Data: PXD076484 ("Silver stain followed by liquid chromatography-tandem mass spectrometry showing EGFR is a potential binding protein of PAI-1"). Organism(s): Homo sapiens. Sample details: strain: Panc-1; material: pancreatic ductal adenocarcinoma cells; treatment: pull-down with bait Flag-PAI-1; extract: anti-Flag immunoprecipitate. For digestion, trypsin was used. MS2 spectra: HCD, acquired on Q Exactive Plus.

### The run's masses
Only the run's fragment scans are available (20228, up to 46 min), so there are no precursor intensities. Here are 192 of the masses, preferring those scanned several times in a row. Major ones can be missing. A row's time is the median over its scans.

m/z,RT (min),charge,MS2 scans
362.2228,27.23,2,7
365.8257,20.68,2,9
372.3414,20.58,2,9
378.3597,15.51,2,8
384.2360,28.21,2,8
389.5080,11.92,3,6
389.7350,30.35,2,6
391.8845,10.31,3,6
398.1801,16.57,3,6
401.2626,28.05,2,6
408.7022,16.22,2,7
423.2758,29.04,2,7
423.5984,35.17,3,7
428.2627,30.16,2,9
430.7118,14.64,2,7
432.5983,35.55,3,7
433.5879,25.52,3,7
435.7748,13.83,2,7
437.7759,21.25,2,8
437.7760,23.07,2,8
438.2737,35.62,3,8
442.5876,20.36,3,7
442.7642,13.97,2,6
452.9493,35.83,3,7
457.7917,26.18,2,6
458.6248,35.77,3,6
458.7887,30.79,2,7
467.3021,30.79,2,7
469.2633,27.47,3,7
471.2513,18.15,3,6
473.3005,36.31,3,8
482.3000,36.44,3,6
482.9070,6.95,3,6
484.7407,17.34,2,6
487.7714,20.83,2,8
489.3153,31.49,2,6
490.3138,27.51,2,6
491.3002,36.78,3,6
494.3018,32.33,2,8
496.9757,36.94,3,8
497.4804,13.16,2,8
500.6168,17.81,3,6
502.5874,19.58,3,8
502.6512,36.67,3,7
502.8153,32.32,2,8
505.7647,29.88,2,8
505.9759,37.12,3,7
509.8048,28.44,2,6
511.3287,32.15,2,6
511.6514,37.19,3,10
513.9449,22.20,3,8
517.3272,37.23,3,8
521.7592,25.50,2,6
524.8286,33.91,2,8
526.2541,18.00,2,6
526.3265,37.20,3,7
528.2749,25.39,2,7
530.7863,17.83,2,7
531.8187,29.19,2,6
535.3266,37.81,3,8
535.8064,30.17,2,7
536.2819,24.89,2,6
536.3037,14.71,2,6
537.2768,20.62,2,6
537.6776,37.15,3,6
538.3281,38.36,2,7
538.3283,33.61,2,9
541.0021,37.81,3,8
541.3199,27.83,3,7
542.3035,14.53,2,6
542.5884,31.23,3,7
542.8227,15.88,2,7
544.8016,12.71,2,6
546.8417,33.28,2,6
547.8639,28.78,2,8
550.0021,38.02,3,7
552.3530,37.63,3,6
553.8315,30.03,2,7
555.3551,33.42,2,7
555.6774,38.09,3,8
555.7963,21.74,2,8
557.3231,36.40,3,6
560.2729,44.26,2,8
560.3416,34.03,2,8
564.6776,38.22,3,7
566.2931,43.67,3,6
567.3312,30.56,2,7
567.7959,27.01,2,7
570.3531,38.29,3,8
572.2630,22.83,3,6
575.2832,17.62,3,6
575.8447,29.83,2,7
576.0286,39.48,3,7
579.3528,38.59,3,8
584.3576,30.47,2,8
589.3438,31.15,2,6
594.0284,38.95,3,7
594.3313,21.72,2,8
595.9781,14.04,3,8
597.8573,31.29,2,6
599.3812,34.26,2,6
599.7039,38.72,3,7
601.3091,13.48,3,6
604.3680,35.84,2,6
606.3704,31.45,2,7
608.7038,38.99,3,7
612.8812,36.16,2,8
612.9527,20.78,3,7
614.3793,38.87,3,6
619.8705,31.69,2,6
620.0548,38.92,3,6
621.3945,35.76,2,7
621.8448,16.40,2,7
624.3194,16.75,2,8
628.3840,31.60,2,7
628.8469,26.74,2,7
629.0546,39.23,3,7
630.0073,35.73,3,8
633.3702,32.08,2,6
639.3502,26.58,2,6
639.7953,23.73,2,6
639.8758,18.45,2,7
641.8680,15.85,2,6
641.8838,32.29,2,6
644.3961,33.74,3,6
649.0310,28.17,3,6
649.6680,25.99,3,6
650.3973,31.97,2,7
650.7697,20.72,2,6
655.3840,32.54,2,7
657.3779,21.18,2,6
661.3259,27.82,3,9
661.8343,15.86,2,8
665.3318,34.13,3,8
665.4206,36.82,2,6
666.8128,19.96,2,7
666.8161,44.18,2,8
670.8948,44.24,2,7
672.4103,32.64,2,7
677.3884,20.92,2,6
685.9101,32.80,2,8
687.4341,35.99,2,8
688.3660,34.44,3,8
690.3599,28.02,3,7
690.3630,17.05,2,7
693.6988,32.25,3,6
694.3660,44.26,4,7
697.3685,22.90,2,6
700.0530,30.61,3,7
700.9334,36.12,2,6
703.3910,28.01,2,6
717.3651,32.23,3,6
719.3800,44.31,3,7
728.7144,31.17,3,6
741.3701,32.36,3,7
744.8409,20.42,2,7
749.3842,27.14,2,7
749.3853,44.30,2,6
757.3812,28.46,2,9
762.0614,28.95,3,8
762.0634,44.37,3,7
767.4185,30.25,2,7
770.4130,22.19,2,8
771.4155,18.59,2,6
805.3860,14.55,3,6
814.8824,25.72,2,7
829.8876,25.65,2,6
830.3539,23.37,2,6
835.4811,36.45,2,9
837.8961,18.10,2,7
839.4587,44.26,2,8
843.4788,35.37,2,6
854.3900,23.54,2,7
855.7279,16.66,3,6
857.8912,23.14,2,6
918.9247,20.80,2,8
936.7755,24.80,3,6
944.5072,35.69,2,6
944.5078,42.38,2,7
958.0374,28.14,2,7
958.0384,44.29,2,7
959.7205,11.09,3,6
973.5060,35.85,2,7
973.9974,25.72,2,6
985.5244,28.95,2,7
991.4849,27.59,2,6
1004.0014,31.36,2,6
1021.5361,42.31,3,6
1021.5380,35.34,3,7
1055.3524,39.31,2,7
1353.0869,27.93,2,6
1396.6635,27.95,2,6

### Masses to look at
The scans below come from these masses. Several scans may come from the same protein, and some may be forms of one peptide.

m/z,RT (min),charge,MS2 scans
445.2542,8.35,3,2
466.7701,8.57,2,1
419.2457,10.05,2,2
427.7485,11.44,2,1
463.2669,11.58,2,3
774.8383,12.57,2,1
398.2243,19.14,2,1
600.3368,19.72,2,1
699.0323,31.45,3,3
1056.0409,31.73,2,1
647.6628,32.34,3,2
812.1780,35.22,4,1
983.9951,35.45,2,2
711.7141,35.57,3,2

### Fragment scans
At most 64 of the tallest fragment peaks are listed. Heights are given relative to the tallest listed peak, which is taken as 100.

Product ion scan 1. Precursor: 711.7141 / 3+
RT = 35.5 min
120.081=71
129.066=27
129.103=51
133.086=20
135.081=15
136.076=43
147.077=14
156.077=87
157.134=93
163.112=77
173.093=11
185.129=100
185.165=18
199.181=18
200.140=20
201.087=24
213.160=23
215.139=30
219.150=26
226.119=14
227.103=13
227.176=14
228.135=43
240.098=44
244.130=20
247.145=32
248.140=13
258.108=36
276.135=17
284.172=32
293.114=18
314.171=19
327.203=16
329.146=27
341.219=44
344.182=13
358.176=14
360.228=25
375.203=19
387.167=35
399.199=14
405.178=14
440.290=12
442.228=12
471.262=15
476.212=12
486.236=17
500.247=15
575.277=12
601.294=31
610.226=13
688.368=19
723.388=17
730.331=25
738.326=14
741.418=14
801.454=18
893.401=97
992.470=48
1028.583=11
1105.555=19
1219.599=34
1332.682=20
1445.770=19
Putative peptide: LAEQFVLLNLVYETTDKH
Posterior probability: 0.99
Also possible: none
Source protein: Anterior gradient protein 2 homolog (AGR2, O95994)
Fragment assignments: 156.077 -> y1 | 284.172 -> y2 | 399.199 -> y3 | 500.247 -> y4 | 601.294 -> y5 | 730.331 -> y6 | 893.401 -> y7 | 992.470 -> y8 | 1105.555 -> y9 | 1219.599 -> y10 | 1332.682 -> y11 | 1445.770 -> y12 | 723.388 -> y12^2 | 185.129 -> b2 | 314.171 -> b3 | 442.228 -> b4 | 688.368 -> b6 | 801.454 -> b7 | 1028.583 -> b9 | 157.134 -> a2 | 173.093 -> internal-AE-CO | 185.165 -> internal-VL-CO | 199.181 -> internal-LL-CO | 200.140 -> internal-LN-CO | 201.087 -> internal-AE | 213.160 -> internal-VL | 219.150 -> internal-FV-CO | 227.176 -> internal-LL | 228.135 -> internal-LN | 240.098 -> internal-EQ-H2O | 244.130 -> internal-DK | 247.145 -> internal-FV | 248.140 -> internal-QF-CO | 258.108 -> internal-EQ | 276.135 -> internal-QF | 293.114 -> internal-YE | 327.203 -> internal-NLV | 329.146 -> internal-AEQ | 341.219 -> internal-LLN | 360.228 -> internal-FVL | 375.203 -> internal-QFV | 387.167 -> internal-EQF-H2O | 405.178 -> internal-EQF | 440.290 -> internal-VLLN | 476.212 -> internal-AEQF | 120.081 -> immonium F | 136.076 -> immonium Y

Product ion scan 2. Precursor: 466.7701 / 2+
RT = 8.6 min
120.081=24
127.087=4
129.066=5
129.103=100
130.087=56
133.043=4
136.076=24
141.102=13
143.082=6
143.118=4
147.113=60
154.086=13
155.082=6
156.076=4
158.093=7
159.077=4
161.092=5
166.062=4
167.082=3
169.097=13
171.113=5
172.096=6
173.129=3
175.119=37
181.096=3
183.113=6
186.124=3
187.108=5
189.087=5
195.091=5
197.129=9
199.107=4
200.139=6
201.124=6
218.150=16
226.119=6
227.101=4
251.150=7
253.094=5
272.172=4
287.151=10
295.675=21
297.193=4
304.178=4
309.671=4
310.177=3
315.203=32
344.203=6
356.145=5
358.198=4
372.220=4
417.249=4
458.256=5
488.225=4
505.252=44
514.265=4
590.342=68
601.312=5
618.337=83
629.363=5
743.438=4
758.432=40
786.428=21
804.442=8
Putative peptide: FRSNLPAK
Posterior probability: 0.99
Also possible: none
Source protein: Large ribosomal subunit protein eL33 (RPL35A, P18077)
Fragment assignments: 147.113 -> y1 | 218.150 -> y2 | 315.203 -> y3 | 629.363 -> y6 | 304.178 -> b2 | 505.252 -> b4 | 618.337 -> b5 | 309.671 -> b5^2 | 358.198 -> b6^2 | 786.428 -> b7 | 129.103 -> y1-H2O | 130.087 -> y1-NH3 | 200.139 -> y2-H2O | 201.124 -> y2-NH3 | 297.193 -> y3-H2O | 287.151 -> b2-NH3 | 488.225 -> b4-NH3 | 601.312 -> b5-NH3 | 590.342 -> a5 | 758.432 -> a7 | 458.256 -> prec-NH3^2 | 141.102 -> internal-PA-CO | 169.097 -> internal-PA | 120.081 -> immonium F

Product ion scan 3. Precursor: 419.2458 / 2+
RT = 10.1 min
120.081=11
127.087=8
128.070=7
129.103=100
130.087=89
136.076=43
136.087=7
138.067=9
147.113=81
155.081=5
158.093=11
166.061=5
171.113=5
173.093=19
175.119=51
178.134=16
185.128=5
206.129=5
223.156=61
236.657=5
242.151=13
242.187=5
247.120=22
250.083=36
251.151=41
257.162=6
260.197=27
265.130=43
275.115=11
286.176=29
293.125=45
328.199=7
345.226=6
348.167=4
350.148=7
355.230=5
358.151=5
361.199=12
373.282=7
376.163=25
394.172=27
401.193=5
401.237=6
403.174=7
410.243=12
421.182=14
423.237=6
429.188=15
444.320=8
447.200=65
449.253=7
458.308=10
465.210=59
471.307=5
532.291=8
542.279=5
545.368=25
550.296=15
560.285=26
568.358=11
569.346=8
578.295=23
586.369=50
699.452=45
Putative peptide: (+26)-EHTALLK
Posterior probability: 0.50
Also possible: none
Source protein: Large ribosomal subunit protein eL33 (RPL35A, P18077), if the peptide is right
Fragment assignments: 147.113 -> y1 | 260.197 -> y2 | 373.282 -> y3 | 444.320 -> y4 | 545.368 -> y5 | 293.125 -> b2 | 394.172 -> b3 | 465.210 -> b4 | 578.295 -> b5 | 129.103 -> y1-H2O | 130.087 -> y1-NH3 | 242.187 -> y2-H2O | 275.115 -> b2-H2O | 376.163 -> b3-H2O | 447.200 -> b4-H2O | 560.285 -> b5-H2O | 128.070 -> a1 | 265.130 -> a2 | 550.296 -> a5 | 410.243 -> prec-H2O^2 | 155.081 -> internal-TA-H2O | 173.093 -> internal-TA | 185.128 -> internal-AL | 286.176 -> internal-TAL | 423.237 -> internal-HTAL

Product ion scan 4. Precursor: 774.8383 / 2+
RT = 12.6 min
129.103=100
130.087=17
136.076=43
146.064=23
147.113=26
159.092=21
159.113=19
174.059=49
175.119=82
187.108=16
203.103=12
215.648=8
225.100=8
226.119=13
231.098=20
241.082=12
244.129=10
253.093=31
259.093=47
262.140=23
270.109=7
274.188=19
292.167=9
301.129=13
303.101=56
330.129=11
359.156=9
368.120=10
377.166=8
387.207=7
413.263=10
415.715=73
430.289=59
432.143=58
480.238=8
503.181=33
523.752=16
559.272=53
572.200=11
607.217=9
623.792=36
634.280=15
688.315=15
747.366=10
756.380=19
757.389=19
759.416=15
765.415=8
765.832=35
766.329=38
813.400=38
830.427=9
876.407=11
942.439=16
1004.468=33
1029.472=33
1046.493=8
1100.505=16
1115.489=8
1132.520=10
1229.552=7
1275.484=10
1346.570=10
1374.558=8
Putative peptide: (ac)-MEEASEGGGNDRVR
Posterior probability: 0.99
Also possible: none
Source protein: Vesicle-associated membrane protein 8 (VAMP8, Q9BV40)
Fragment assignments: 175.119 -> y1 | 274.188 -> y2 | 430.289 -> y3 | 387.207 -> y7^2 | 830.427 -> y8 | 415.715 -> y8^2 | 480.238 -> y9^2 | 1046.493 -> y10 | 523.752 -> y10^2 | 559.272 -> y11^2 | 623.792 -> y12^2 | 688.315 -> y13^2 | 174.059 -> b1 | 303.101 -> b2 | 432.143 -> b3 | 503.181 -> b4 | 1275.484 -> b12 | 1374.558 -> b13 | 413.263 -> y3-NH3 | 756.380 -> y7-NH3 | 813.400 -> y8-NH3 | 942.439 -> y9-NH3 | 1029.472 -> y10-NH3 | 1100.505 -> y11-NH3 | 1229.552 -> y12-NH3 | 572.200 -> b5-H2O | 146.064 -> a1 | 1346.570 -> a13 | 765.832 -> prec-H2O^2 | 766.329 -> prec-NH3^2 | 231.098 -> internal-EE-CO | 241.082 -> internal-EE-H2O | 259.093 -> internal-EE | 330.129 -> internal-EEA

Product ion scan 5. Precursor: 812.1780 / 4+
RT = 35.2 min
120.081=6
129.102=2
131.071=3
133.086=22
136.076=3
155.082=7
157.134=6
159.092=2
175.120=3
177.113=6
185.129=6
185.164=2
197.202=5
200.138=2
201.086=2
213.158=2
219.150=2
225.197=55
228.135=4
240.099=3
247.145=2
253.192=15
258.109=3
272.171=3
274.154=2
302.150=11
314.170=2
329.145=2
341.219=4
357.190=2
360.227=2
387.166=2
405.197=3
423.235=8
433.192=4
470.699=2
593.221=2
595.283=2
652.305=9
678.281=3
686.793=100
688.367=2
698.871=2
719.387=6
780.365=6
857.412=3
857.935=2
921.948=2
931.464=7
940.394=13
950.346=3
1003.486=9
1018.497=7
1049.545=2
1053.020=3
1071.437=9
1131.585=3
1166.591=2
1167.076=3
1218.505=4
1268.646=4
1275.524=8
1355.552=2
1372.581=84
Against scan 1, this peptide measures about 1112.56 Da heavier. Recurring here: scan 1's b2, b3 and b6. Shifted by that mass: that scan's y1 to 1268.646 (y11 here).
Putative peptide: LAEQFVLLNLVYETTDKHLSPDGQYVPR
Posterior probability: 0.99
Also possible: none
Source protein: Anterior gradient protein 2 homolog (AGR2, O95994)
Fragment assignments: 175.120 -> y1 | 272.171 -> y2 | 719.387 -> y6 | 931.464 -> y8 | 1018.497 -> y9 | 1131.585 -> y10 | 1268.646 -> y11 | 698.871 -> y12^2 | 921.948 -> y16^2 | 1003.486 -> y17^2 | 1053.020 -> y18^2 | 1166.591 -> y20^2 | 185.129 -> b2 | 314.170 -> b3 | 688.367 -> b6 | 1049.545 -> b18-NH3^2 | 157.134 -> a2 | 120.081 -> immonium F | 136.076 -> immonium Y

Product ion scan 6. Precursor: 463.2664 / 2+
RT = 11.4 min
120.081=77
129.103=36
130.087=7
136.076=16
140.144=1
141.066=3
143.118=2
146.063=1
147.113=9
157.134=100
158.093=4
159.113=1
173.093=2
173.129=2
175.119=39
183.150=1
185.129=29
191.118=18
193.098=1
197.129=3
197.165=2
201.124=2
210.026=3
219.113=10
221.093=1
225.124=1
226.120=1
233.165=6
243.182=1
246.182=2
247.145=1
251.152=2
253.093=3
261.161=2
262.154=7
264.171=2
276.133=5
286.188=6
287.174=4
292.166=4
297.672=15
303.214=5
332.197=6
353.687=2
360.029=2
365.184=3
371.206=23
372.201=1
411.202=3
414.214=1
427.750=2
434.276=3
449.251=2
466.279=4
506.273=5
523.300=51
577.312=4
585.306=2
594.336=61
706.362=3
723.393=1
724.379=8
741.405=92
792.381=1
Putative peptide: AIFAGYKR
Posterior probability: 0.99
Also possible: none
Source protein: Large ribosomal subunit protein eL33 (RPL35A, P18077)
Fragment assignments: 175.119 -> y1 | 303.214 -> y2 | 466.279 -> y3 | 523.300 -> y4 | 262.154 -> y4^2 | 594.336 -> y5 | 297.672 -> y5^2 | 741.405 -> y6 | 371.206 -> y6^2 | 427.750 -> y7^2 | 185.129 -> b2 | 332.197 -> b3 | 158.093 -> y1-NH3 | 286.188 -> y2-NH3 | 449.251 -> y3-NH3 | 506.273 -> y4-NH3 | 577.312 -> y5-NH3 | 724.379 -> y6-NH3 | 157.134 -> a2 | 191.118 -> internal-FA-CO | 193.098 -> internal-GY-CO | 219.113 -> internal-FA | 221.093 -> internal-GY | 233.165 -> internal-IF-CO | 261.161 -> internal-IF | 264.171 -> internal-YK-CO | 276.133 -> internal-FAG | 292.166 -> internal-YK | 120.081 -> immonium F | 136.076 -> immonium Y

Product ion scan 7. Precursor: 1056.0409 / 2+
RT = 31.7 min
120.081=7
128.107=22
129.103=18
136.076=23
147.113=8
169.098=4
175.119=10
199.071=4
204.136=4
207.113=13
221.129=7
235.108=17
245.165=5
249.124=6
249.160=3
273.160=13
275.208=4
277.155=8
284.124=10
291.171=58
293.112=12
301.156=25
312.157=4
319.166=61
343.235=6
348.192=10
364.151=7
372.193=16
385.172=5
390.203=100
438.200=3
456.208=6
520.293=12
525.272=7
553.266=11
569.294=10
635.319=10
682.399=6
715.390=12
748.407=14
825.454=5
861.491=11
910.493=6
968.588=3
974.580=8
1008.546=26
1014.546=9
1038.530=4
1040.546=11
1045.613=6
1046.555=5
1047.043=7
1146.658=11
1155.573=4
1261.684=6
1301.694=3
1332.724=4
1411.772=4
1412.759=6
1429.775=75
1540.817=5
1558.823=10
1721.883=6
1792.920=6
Putative peptide: (ac)-LYAYEPADTALLLDNMKK
Posterior probability: 0.85
Also possible: none
Source protein: Anterior gradient protein 2 homolog (AGR2, O95994)
Fragment assignments: 147.113 -> y1 | 275.208 -> y2 | 520.293 -> y4 | 635.319 -> y5 | 748.407 -> y6 | 861.491 -> y7 | 974.580 -> y8 | 1045.613 -> y9 | 1146.658 -> y10 | 1261.684 -> y11 | 1332.724 -> y12 | 1429.775 -> y13 | 715.390 -> y13^2 | 1558.823 -> y14 | 1721.883 -> y15 | 1792.920 -> y16 | 319.166 -> b2 | 390.203 -> b3 | 553.266 -> b4 | 129.103 -> y1-H2O | 1411.772 -> y13-H2O | 1412.759 -> y13-NH3 | 1540.817 -> y14-H2O | 301.156 -> b2-H2O | 372.193 -> b3-H2O | 128.107 -> a1 | 291.171 -> a2 | 525.272 -> a4 | 1047.043 -> prec-H2O^2 | 169.098 -> internal-PA | 207.113 -> internal-YA-CO | 235.108 -> internal-YA | 284.124 -> internal-PAD | 293.112 -> internal-YE | 364.151 -> internal-AYE | 385.172 -> internal-PADT | 456.208 -> internal-PADTA | 569.294 -> internal-PADTAL | 136.076 -> immonium Y

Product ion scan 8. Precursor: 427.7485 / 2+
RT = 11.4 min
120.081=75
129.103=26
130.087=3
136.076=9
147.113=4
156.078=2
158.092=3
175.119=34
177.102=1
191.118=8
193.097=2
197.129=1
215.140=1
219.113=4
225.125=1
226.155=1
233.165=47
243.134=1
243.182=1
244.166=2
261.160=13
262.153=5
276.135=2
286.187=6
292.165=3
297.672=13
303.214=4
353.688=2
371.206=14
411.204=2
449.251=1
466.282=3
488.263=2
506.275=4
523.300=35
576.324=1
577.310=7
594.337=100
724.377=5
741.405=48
Against scan 6, this peptide measures about 71.04 Da lighter. Shared peaks include that scan's y2, y3, y4, y4^2, y5, y5^2, y6 and y6^2. Moved by the same mass: scan 6's b3 to 261.160 (b2 here).
Putative peptide: IFAGYKR
Posterior probability: 0.99
Also possible: none
Source protein: Large ribosomal subunit protein eL33 (RPL35A, P18077)
Fragment assignments: 175.119 -> y1 | 303.214 -> y2 | 466.282 -> y3 | 523.300 -> y4 | 262.153 -> y4^2 | 594.337 -> y5 | 297.672 -> y5^2 | 741.405 -> y6 | 371.206 -> y6^2 | 261.160 -> b2 | 158.092 -> y1-NH3 | 286.187 -> y2-NH3 | 449.251 -> y3-NH3 | 506.275 -> y4-NH3 | 577.310 -> y5-NH3 | 724.377 -> y6-NH3 | 233.165 -> a2 | 191.118 -> internal-FA-CO | 219.113 -> internal-FA | 276.135 -> internal-FAG | 292.165 -> internal-YK | 120.081 -> immonium F | 136.076 -> immonium Y

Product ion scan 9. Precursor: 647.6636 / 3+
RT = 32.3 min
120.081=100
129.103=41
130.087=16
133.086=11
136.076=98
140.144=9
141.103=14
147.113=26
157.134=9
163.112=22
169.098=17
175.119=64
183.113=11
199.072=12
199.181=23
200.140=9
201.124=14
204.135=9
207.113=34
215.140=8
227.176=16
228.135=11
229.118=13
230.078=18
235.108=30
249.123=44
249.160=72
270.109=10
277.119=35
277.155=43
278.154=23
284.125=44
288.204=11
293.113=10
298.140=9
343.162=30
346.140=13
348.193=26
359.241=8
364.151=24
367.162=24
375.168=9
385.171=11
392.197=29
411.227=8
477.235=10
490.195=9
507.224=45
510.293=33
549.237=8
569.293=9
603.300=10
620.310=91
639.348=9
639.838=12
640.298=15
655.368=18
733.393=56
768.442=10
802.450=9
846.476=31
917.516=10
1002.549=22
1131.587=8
Putative peptide: LYAYEPADTALLLDNMK
Posterior probability: 0.99
Also possible: none
Source protein: Anterior gradient protein 2 homolog (AGR2, O95994)
Fragment assignments: 147.113 -> y1 | 278.154 -> y2 | 392.197 -> y3 | 507.224 -> y4 | 620.310 -> y5 | 733.393 -> y6 | 846.476 -> y7 | 917.516 -> y8 | 277.155 -> b2 | 348.193 -> b3 | 640.298 -> b5 | 129.103 -> y1-H2O | 130.087 -> y1-NH3 | 375.168 -> y3-NH3 | 490.195 -> y4-NH3 | 249.160 -> a2 | 284.125 -> internal-PAD | 298.140 -> internal-EPA | 343.162 -> internal-LDN | 346.140 -> internal-AYE-H2O | 364.151 -> internal-AYE | 385.171 -> internal-PADT | 569.293 -> internal-PADTAL | 136.076 -> immonium Y

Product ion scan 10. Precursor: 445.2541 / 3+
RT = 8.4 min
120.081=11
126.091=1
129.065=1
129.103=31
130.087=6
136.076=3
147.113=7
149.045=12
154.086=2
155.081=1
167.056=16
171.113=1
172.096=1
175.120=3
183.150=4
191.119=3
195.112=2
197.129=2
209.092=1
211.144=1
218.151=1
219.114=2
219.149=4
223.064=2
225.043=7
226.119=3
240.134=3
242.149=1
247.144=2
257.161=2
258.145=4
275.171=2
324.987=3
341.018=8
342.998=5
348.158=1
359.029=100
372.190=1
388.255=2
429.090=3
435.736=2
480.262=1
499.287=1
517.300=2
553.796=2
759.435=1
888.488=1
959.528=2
Putative peptide: KVFAENKEIQK
Posterior probability: 0.99
Also possible: none
Source protein: Anterior gradient protein 2 homolog (AGR2, O95994)
Fragment assignments: 147.113 -> y1 | 275.171 -> y2 | 388.255 -> y3 | 517.300 -> y4 | 759.435 -> y6 | 888.488 -> y7 | 959.528 -> y8 | 480.262 -> y8^2 | 553.796 -> y9^2 | 129.103 -> y1-H2O | 130.087 -> y1-NH3 | 257.161 -> y2-H2O | 258.145 -> y2-NH3 | 499.287 -> y4-H2O | 435.736 -> y7-H2O^2 | 211.144 -> b2-NH3 | 120.081 -> immonium F

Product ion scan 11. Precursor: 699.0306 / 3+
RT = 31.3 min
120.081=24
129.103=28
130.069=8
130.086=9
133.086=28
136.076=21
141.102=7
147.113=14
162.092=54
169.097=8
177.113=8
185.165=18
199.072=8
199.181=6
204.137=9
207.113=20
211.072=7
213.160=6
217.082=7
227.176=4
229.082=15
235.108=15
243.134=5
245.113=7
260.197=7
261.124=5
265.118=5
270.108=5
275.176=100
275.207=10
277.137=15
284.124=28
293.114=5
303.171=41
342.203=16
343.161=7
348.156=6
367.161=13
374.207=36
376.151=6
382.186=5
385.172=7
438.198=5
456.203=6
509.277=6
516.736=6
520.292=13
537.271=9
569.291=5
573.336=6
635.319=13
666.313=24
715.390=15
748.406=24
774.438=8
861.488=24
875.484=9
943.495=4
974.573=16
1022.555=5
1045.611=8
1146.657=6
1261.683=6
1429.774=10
Compared with scan 7, the neutral mass is about 16.00 Da lighter. Shared peaks include scan 7's y6, y7, y8, y9, y10, y11, y13 and y13^2. Shifted by that mass: that scan's b2 to 303.171, b3 to 374.207, b4 to 537.271.
Putative peptide: (+26)-LYAYEPADTALLLDNMKK
Posterior probability: 0.90
Also possible: none
Source protein: Anterior gradient protein 2 homolog (AGR2, O95994)
Fragment assignments: 147.113 -> y1 | 275.207 -> y2 | 520.292 -> y4 | 635.319 -> y5 | 748.406 -> y6 | 861.488 -> y7 | 974.573 -> y8 | 1045.611 -> y9 | 1146.657 -> y10 | 1261.683 -> y11 | 1429.774 -> y13 | 715.390 -> y13^2 | 303.171 -> b2 | 374.207 -> b3 | 537.271 -> b4 | 666.313 -> b5 | 129.103 -> y1-H2O | 130.086 -> y1-NH3 | 275.176 -> a2 | 509.277 -> a4 | 141.102 -> internal-PA-CO | 169.097 -> internal-PA | 199.072 -> internal-DT-H2O | 199.181 -> internal-LL-CO | 207.113 -> internal-YA-CO | 217.082 -> internal-DT | 227.176 -> internal-LL | 235.108 -> internal-YA | 265.118 -> internal-YE-CO | 284.124 -> internal-PAD | 293.114 -> internal-YE | 342.203 -> internal-LLD | 343.161 -> internal-LDN | 385.172 -> internal-PADT | 569.291 -> internal-PADTAL | 136.076 -> immonium Y

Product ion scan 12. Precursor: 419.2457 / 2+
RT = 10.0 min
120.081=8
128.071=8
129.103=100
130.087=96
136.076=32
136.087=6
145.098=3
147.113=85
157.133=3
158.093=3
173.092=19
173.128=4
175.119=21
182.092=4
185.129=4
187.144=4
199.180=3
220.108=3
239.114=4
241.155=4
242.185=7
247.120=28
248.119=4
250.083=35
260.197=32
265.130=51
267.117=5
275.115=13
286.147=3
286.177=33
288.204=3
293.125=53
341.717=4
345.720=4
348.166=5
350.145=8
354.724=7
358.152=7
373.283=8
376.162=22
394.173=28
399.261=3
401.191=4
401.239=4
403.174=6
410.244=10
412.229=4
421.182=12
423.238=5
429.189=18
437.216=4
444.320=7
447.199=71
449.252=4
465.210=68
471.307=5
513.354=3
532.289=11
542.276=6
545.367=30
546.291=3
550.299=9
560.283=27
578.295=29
Putative peptide: (+26)-EHTALLK
Posterior probability: 0.75
Also possible: none
Source protein: Large ribosomal subunit protein eL33 (RPL35A, P18077), if the peptide is right
Fragment assignments: 147.113 -> y1 | 260.197 -> y2 | 373.283 -> y3 | 444.320 -> y4 | 545.367 -> y5 | 341.717 -> y6^2 | 293.125 -> b2 | 394.173 -> b3 | 465.210 -> b4 | 578.295 -> b5 | 129.103 -> y1-H2O | 130.087 -> y1-NH3 | 242.185 -> y2-H2O | 275.115 -> b2-H2O | 376.162 -> b3-H2O | 447.199 -> b4-H2O | 560.283 -> b5-H2O | 128.071 -> a1 | 265.130 -> a2 | 437.216 -> a4 | 550.299 -> a5 | 410.244 -> prec-H2O^2 | 145.098 -> internal-TA-CO | 157.133 -> internal-AL-CO | 173.092 -> internal-TA | 185.129 -> internal-AL | 239.114 -> internal-HT | 286.177 -> internal-TAL | 399.261 -> internal-TALL | 423.238 -> internal-HTAL

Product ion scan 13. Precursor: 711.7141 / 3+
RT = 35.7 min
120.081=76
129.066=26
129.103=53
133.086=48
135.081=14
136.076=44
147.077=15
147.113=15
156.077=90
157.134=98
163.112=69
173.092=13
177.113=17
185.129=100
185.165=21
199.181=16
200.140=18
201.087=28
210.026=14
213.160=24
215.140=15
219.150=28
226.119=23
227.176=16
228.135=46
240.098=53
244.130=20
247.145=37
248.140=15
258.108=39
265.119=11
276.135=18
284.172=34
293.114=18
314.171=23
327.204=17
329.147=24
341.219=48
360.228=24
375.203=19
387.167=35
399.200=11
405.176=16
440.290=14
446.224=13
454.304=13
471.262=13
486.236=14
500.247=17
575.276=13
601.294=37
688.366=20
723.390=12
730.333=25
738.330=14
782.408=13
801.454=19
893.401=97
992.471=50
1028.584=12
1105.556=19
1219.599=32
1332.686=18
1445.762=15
The same precursor as scan 1 and at about the same time. Recurring here: that scan's y6, y7, y8, y9, y10, y11, y12 and y12^2.
Putative peptide: LAEQFVLLNLVYETTDKH
Posterior probability: 0.99
Also possible: none
Source protein: Anterior gradient protein 2 homolog (AGR2, O95994)
Fragment assignments: 156.077 -> y1 | 284.172 -> y2 | 399.200 -> y3 | 500.247 -> y4 | 601.294 -> y5 | 730.333 -> y6 | 893.401 -> y7 | 992.471 -> y8 | 1105.556 -> y9 | 1219.599 -> y10 | 1332.686 -> y11 | 1445.762 -> y12 | 723.390 -> y12^2 | 185.129 -> b2 | 314.171 -> b3 | 688.366 -> b6 | 801.454 -> b7 | 1028.584 -> b9 | 157.134 -> a2 | 173.092 -> internal-AE-CO | 185.165 -> internal-VL-CO | 199.181 -> internal-LL-CO | 200.140 -> internal-LN-CO | 201.087 -> internal-AE | 213.160 -> internal-VL | 219.150 -> internal-FV-CO | 227.176 -> internal-LL | 228.135 -> internal-LN | 240.098 -> internal-EQ-H2O | 244.130 -> internal-DK | 247.145 -> internal-FV | 248.140 -> internal-QF-CO | 258.108 -> internal-EQ | 265.119 -> internal-YE-CO | 276.135 -> internal-QF | 293.114 -> internal-YE | 327.204 -> internal-NLV | 329.147 -> internal-AEQ | 341.219 -> internal-LLN | 360.228 -> internal-FVL | 375.203 -> internal-QFV | 387.167 -> internal-EQF-H2O | 405.176 -> internal-EQF | 440.290 -> internal-VLLN | 446.224 -> internal-TTDK | 454.304 -> internal-LLNL | 120.081 -> immonium F | 136.076 -> immonium Y

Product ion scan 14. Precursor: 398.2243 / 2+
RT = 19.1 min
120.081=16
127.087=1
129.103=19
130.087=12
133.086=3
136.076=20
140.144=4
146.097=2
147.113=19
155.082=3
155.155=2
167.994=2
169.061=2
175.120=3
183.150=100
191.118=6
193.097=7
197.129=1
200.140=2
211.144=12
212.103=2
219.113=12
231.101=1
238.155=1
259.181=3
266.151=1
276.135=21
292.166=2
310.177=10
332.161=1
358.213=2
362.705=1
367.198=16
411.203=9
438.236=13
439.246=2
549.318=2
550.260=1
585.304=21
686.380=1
Putative peptide: (+26)-AIFAGYK
Posterior probability: 0.80
Also possible: none
Source protein: Large ribosomal subunit protein eL33 (RPL35A, P18077), if the peptide is right
Fragment assignments: 147.113 -> y1 | 310.177 -> y2 | 367.198 -> y3 | 438.236 -> y4 | 585.304 -> y5 | 211.144 -> b2 | 358.213 -> b3 | 129.103 -> y1-H2O | 130.087 -> y1-NH3 | 292.166 -> y2-H2O | 183.150 -> a2 | 191.118 -> internal-FA-CO | 219.113 -> internal-FA | 276.135 -> internal-FAG | 120.081 -> immonium F | 136.076 -> immonium Y

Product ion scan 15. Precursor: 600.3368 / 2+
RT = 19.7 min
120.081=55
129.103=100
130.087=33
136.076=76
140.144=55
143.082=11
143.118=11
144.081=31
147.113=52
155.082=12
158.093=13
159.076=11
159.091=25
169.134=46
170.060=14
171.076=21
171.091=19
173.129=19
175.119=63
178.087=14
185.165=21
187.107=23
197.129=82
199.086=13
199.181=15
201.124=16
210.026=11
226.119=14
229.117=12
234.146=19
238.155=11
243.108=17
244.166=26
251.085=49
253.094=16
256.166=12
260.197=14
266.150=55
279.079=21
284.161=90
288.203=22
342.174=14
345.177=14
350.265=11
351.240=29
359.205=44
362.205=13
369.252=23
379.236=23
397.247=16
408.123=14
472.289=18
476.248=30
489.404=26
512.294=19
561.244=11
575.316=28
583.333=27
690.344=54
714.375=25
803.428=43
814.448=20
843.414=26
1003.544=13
Putative peptide: (+26)-IGSLIDVNQSK
Posterior probability: 0.90
Also possible: none
Source protein: Protein mago nashi homolog 2 (MAGOHB, Q96A72) (or a close relative)
Fragment assignments: 147.113 -> y1 | 234.146 -> y2 | 362.205 -> y3 | 476.248 -> y4 | 575.316 -> y5 | 690.344 -> y6 | 803.428 -> y7 | 1003.544 -> y9 | 197.129 -> b2 | 284.161 -> b3 | 397.247 -> b4 | 129.103 -> y1-H2O | 130.087 -> y1-NH3 | 345.177 -> y3-NH3 | 266.150 -> b3-H2O | 379.236 -> b4-H2O | 169.134 -> a2 | 256.166 -> a3 | 369.252 -> a4

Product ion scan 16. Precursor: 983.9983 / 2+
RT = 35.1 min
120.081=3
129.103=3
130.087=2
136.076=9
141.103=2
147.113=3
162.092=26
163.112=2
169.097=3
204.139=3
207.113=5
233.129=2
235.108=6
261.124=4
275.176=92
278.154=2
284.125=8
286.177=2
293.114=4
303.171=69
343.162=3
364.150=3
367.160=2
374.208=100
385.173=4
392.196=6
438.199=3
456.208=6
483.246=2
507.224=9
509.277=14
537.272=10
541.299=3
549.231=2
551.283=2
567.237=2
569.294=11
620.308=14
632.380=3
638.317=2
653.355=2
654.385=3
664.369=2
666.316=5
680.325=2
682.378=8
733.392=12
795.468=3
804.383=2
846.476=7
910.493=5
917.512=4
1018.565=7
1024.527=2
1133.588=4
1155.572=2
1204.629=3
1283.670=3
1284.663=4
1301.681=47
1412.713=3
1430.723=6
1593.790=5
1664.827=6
Compared with scan 9, the neutral mass is about 26.01 Da heavier. Recurring here: that scan's y1, y2, y3, y4, y5, y6, y7 and y8. Shifted by that mass: scan 9's b2 to 303.171, b3 to 374.208, b5 to 666.316.
Putative peptide: (+26)-LYAYEPADTALLLDNMK
Posterior probability: 0.85
Also possible: none
Source protein: Anterior gradient protein 2 homolog (AGR2, O95994)
Fragment assignments: 147.113 -> y1 | 278.154 -> y2 | 392.196 -> y3 | 507.224 -> y4 | 620.308 -> y5 | 733.392 -> y6 | 846.476 -> y7 | 917.512 -> y8 | 1018.565 -> y9 | 1133.588 -> y10 | 1204.629 -> y11 | 1301.681 -> y12 | 1430.723 -> y13 | 1593.790 -> y14 | 1664.827 -> y15 | 303.171 -> b2 | 374.208 -> b3 | 537.272 -> b4 | 666.316 -> b5 | 129.103 -> y1-H2O | 130.087 -> y1-NH3 | 261.124 -> y2-NH3 | 1283.670 -> y12-H2O | 1284.663 -> y12-NH3 | 1412.713 -> y13-H2O | 275.176 -> a2 | 509.277 -> a4 | 638.317 -> a5 | 141.103 -> internal-PA-CO | 169.097 -> internal-PA | 207.113 -> internal-YA-CO | 235.108 -> internal-YA | 284.125 -> internal-PAD | 286.177 -> internal-TAL | 293.114 -> internal-YE | 343.162 -> internal-LDN | 364.150 -> internal-AYE | 385.173 -> internal-PADT | 456.208 -> internal-PADTA | 569.294 -> internal-PADTAL | 136.076 -> immonium Y

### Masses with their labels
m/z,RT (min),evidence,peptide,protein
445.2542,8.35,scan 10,KVFAENKEIQK,AGR2
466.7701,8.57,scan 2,FRSNLPAK,RPL35A
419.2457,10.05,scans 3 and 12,(+26)-EHTALLK (uncertain),"RPL35A, if the peptide is right"
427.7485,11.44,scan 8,IFAGYKR,RPL35A
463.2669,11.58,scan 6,AIFAGYKR,RPL35A
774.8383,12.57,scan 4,(ac)-MEEASEGGGNDRVR,VAMP8
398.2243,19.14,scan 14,(+26)-AIFAGYK (uncertain),"RPL35A, if the peptide is right"
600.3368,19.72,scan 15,(+26)-IGSLIDVNQSK,MAGOHB (or a close relative)
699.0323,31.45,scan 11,(+26)-LYAYEPADTALLLDNMKK,AGR2
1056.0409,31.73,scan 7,(ac)-LYAYEPADTALLLDNMKK,AGR2
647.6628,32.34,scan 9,LYAYEPADTALLLDNMK,AGR2
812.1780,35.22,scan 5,LAEQFVLLNLVYETTDKHLSPDGQYVPR,AGR2
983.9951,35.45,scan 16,(+26)-LYAYEPADTALLLDNMK,AGR2
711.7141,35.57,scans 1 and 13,LAEQFVLLNLVYETTDKH,AGR2

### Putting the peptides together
- Scans 1, 5, 7, 9, 10, 11, 13 and 16: 5 peptides of Anterior gradient protein 2 homolog (AGR2, O95994). These scans cover residues 89-127 and 149-166 of its 175 residues.
- Scans 2, 6 and 8: 3 peptides of Large ribosomal subunit protein eL33 (RPL35A, P18077). These scans cover residues 9-16 and 88-95 of its 110 residues. Scans 3, 12 and 14 may belong here too.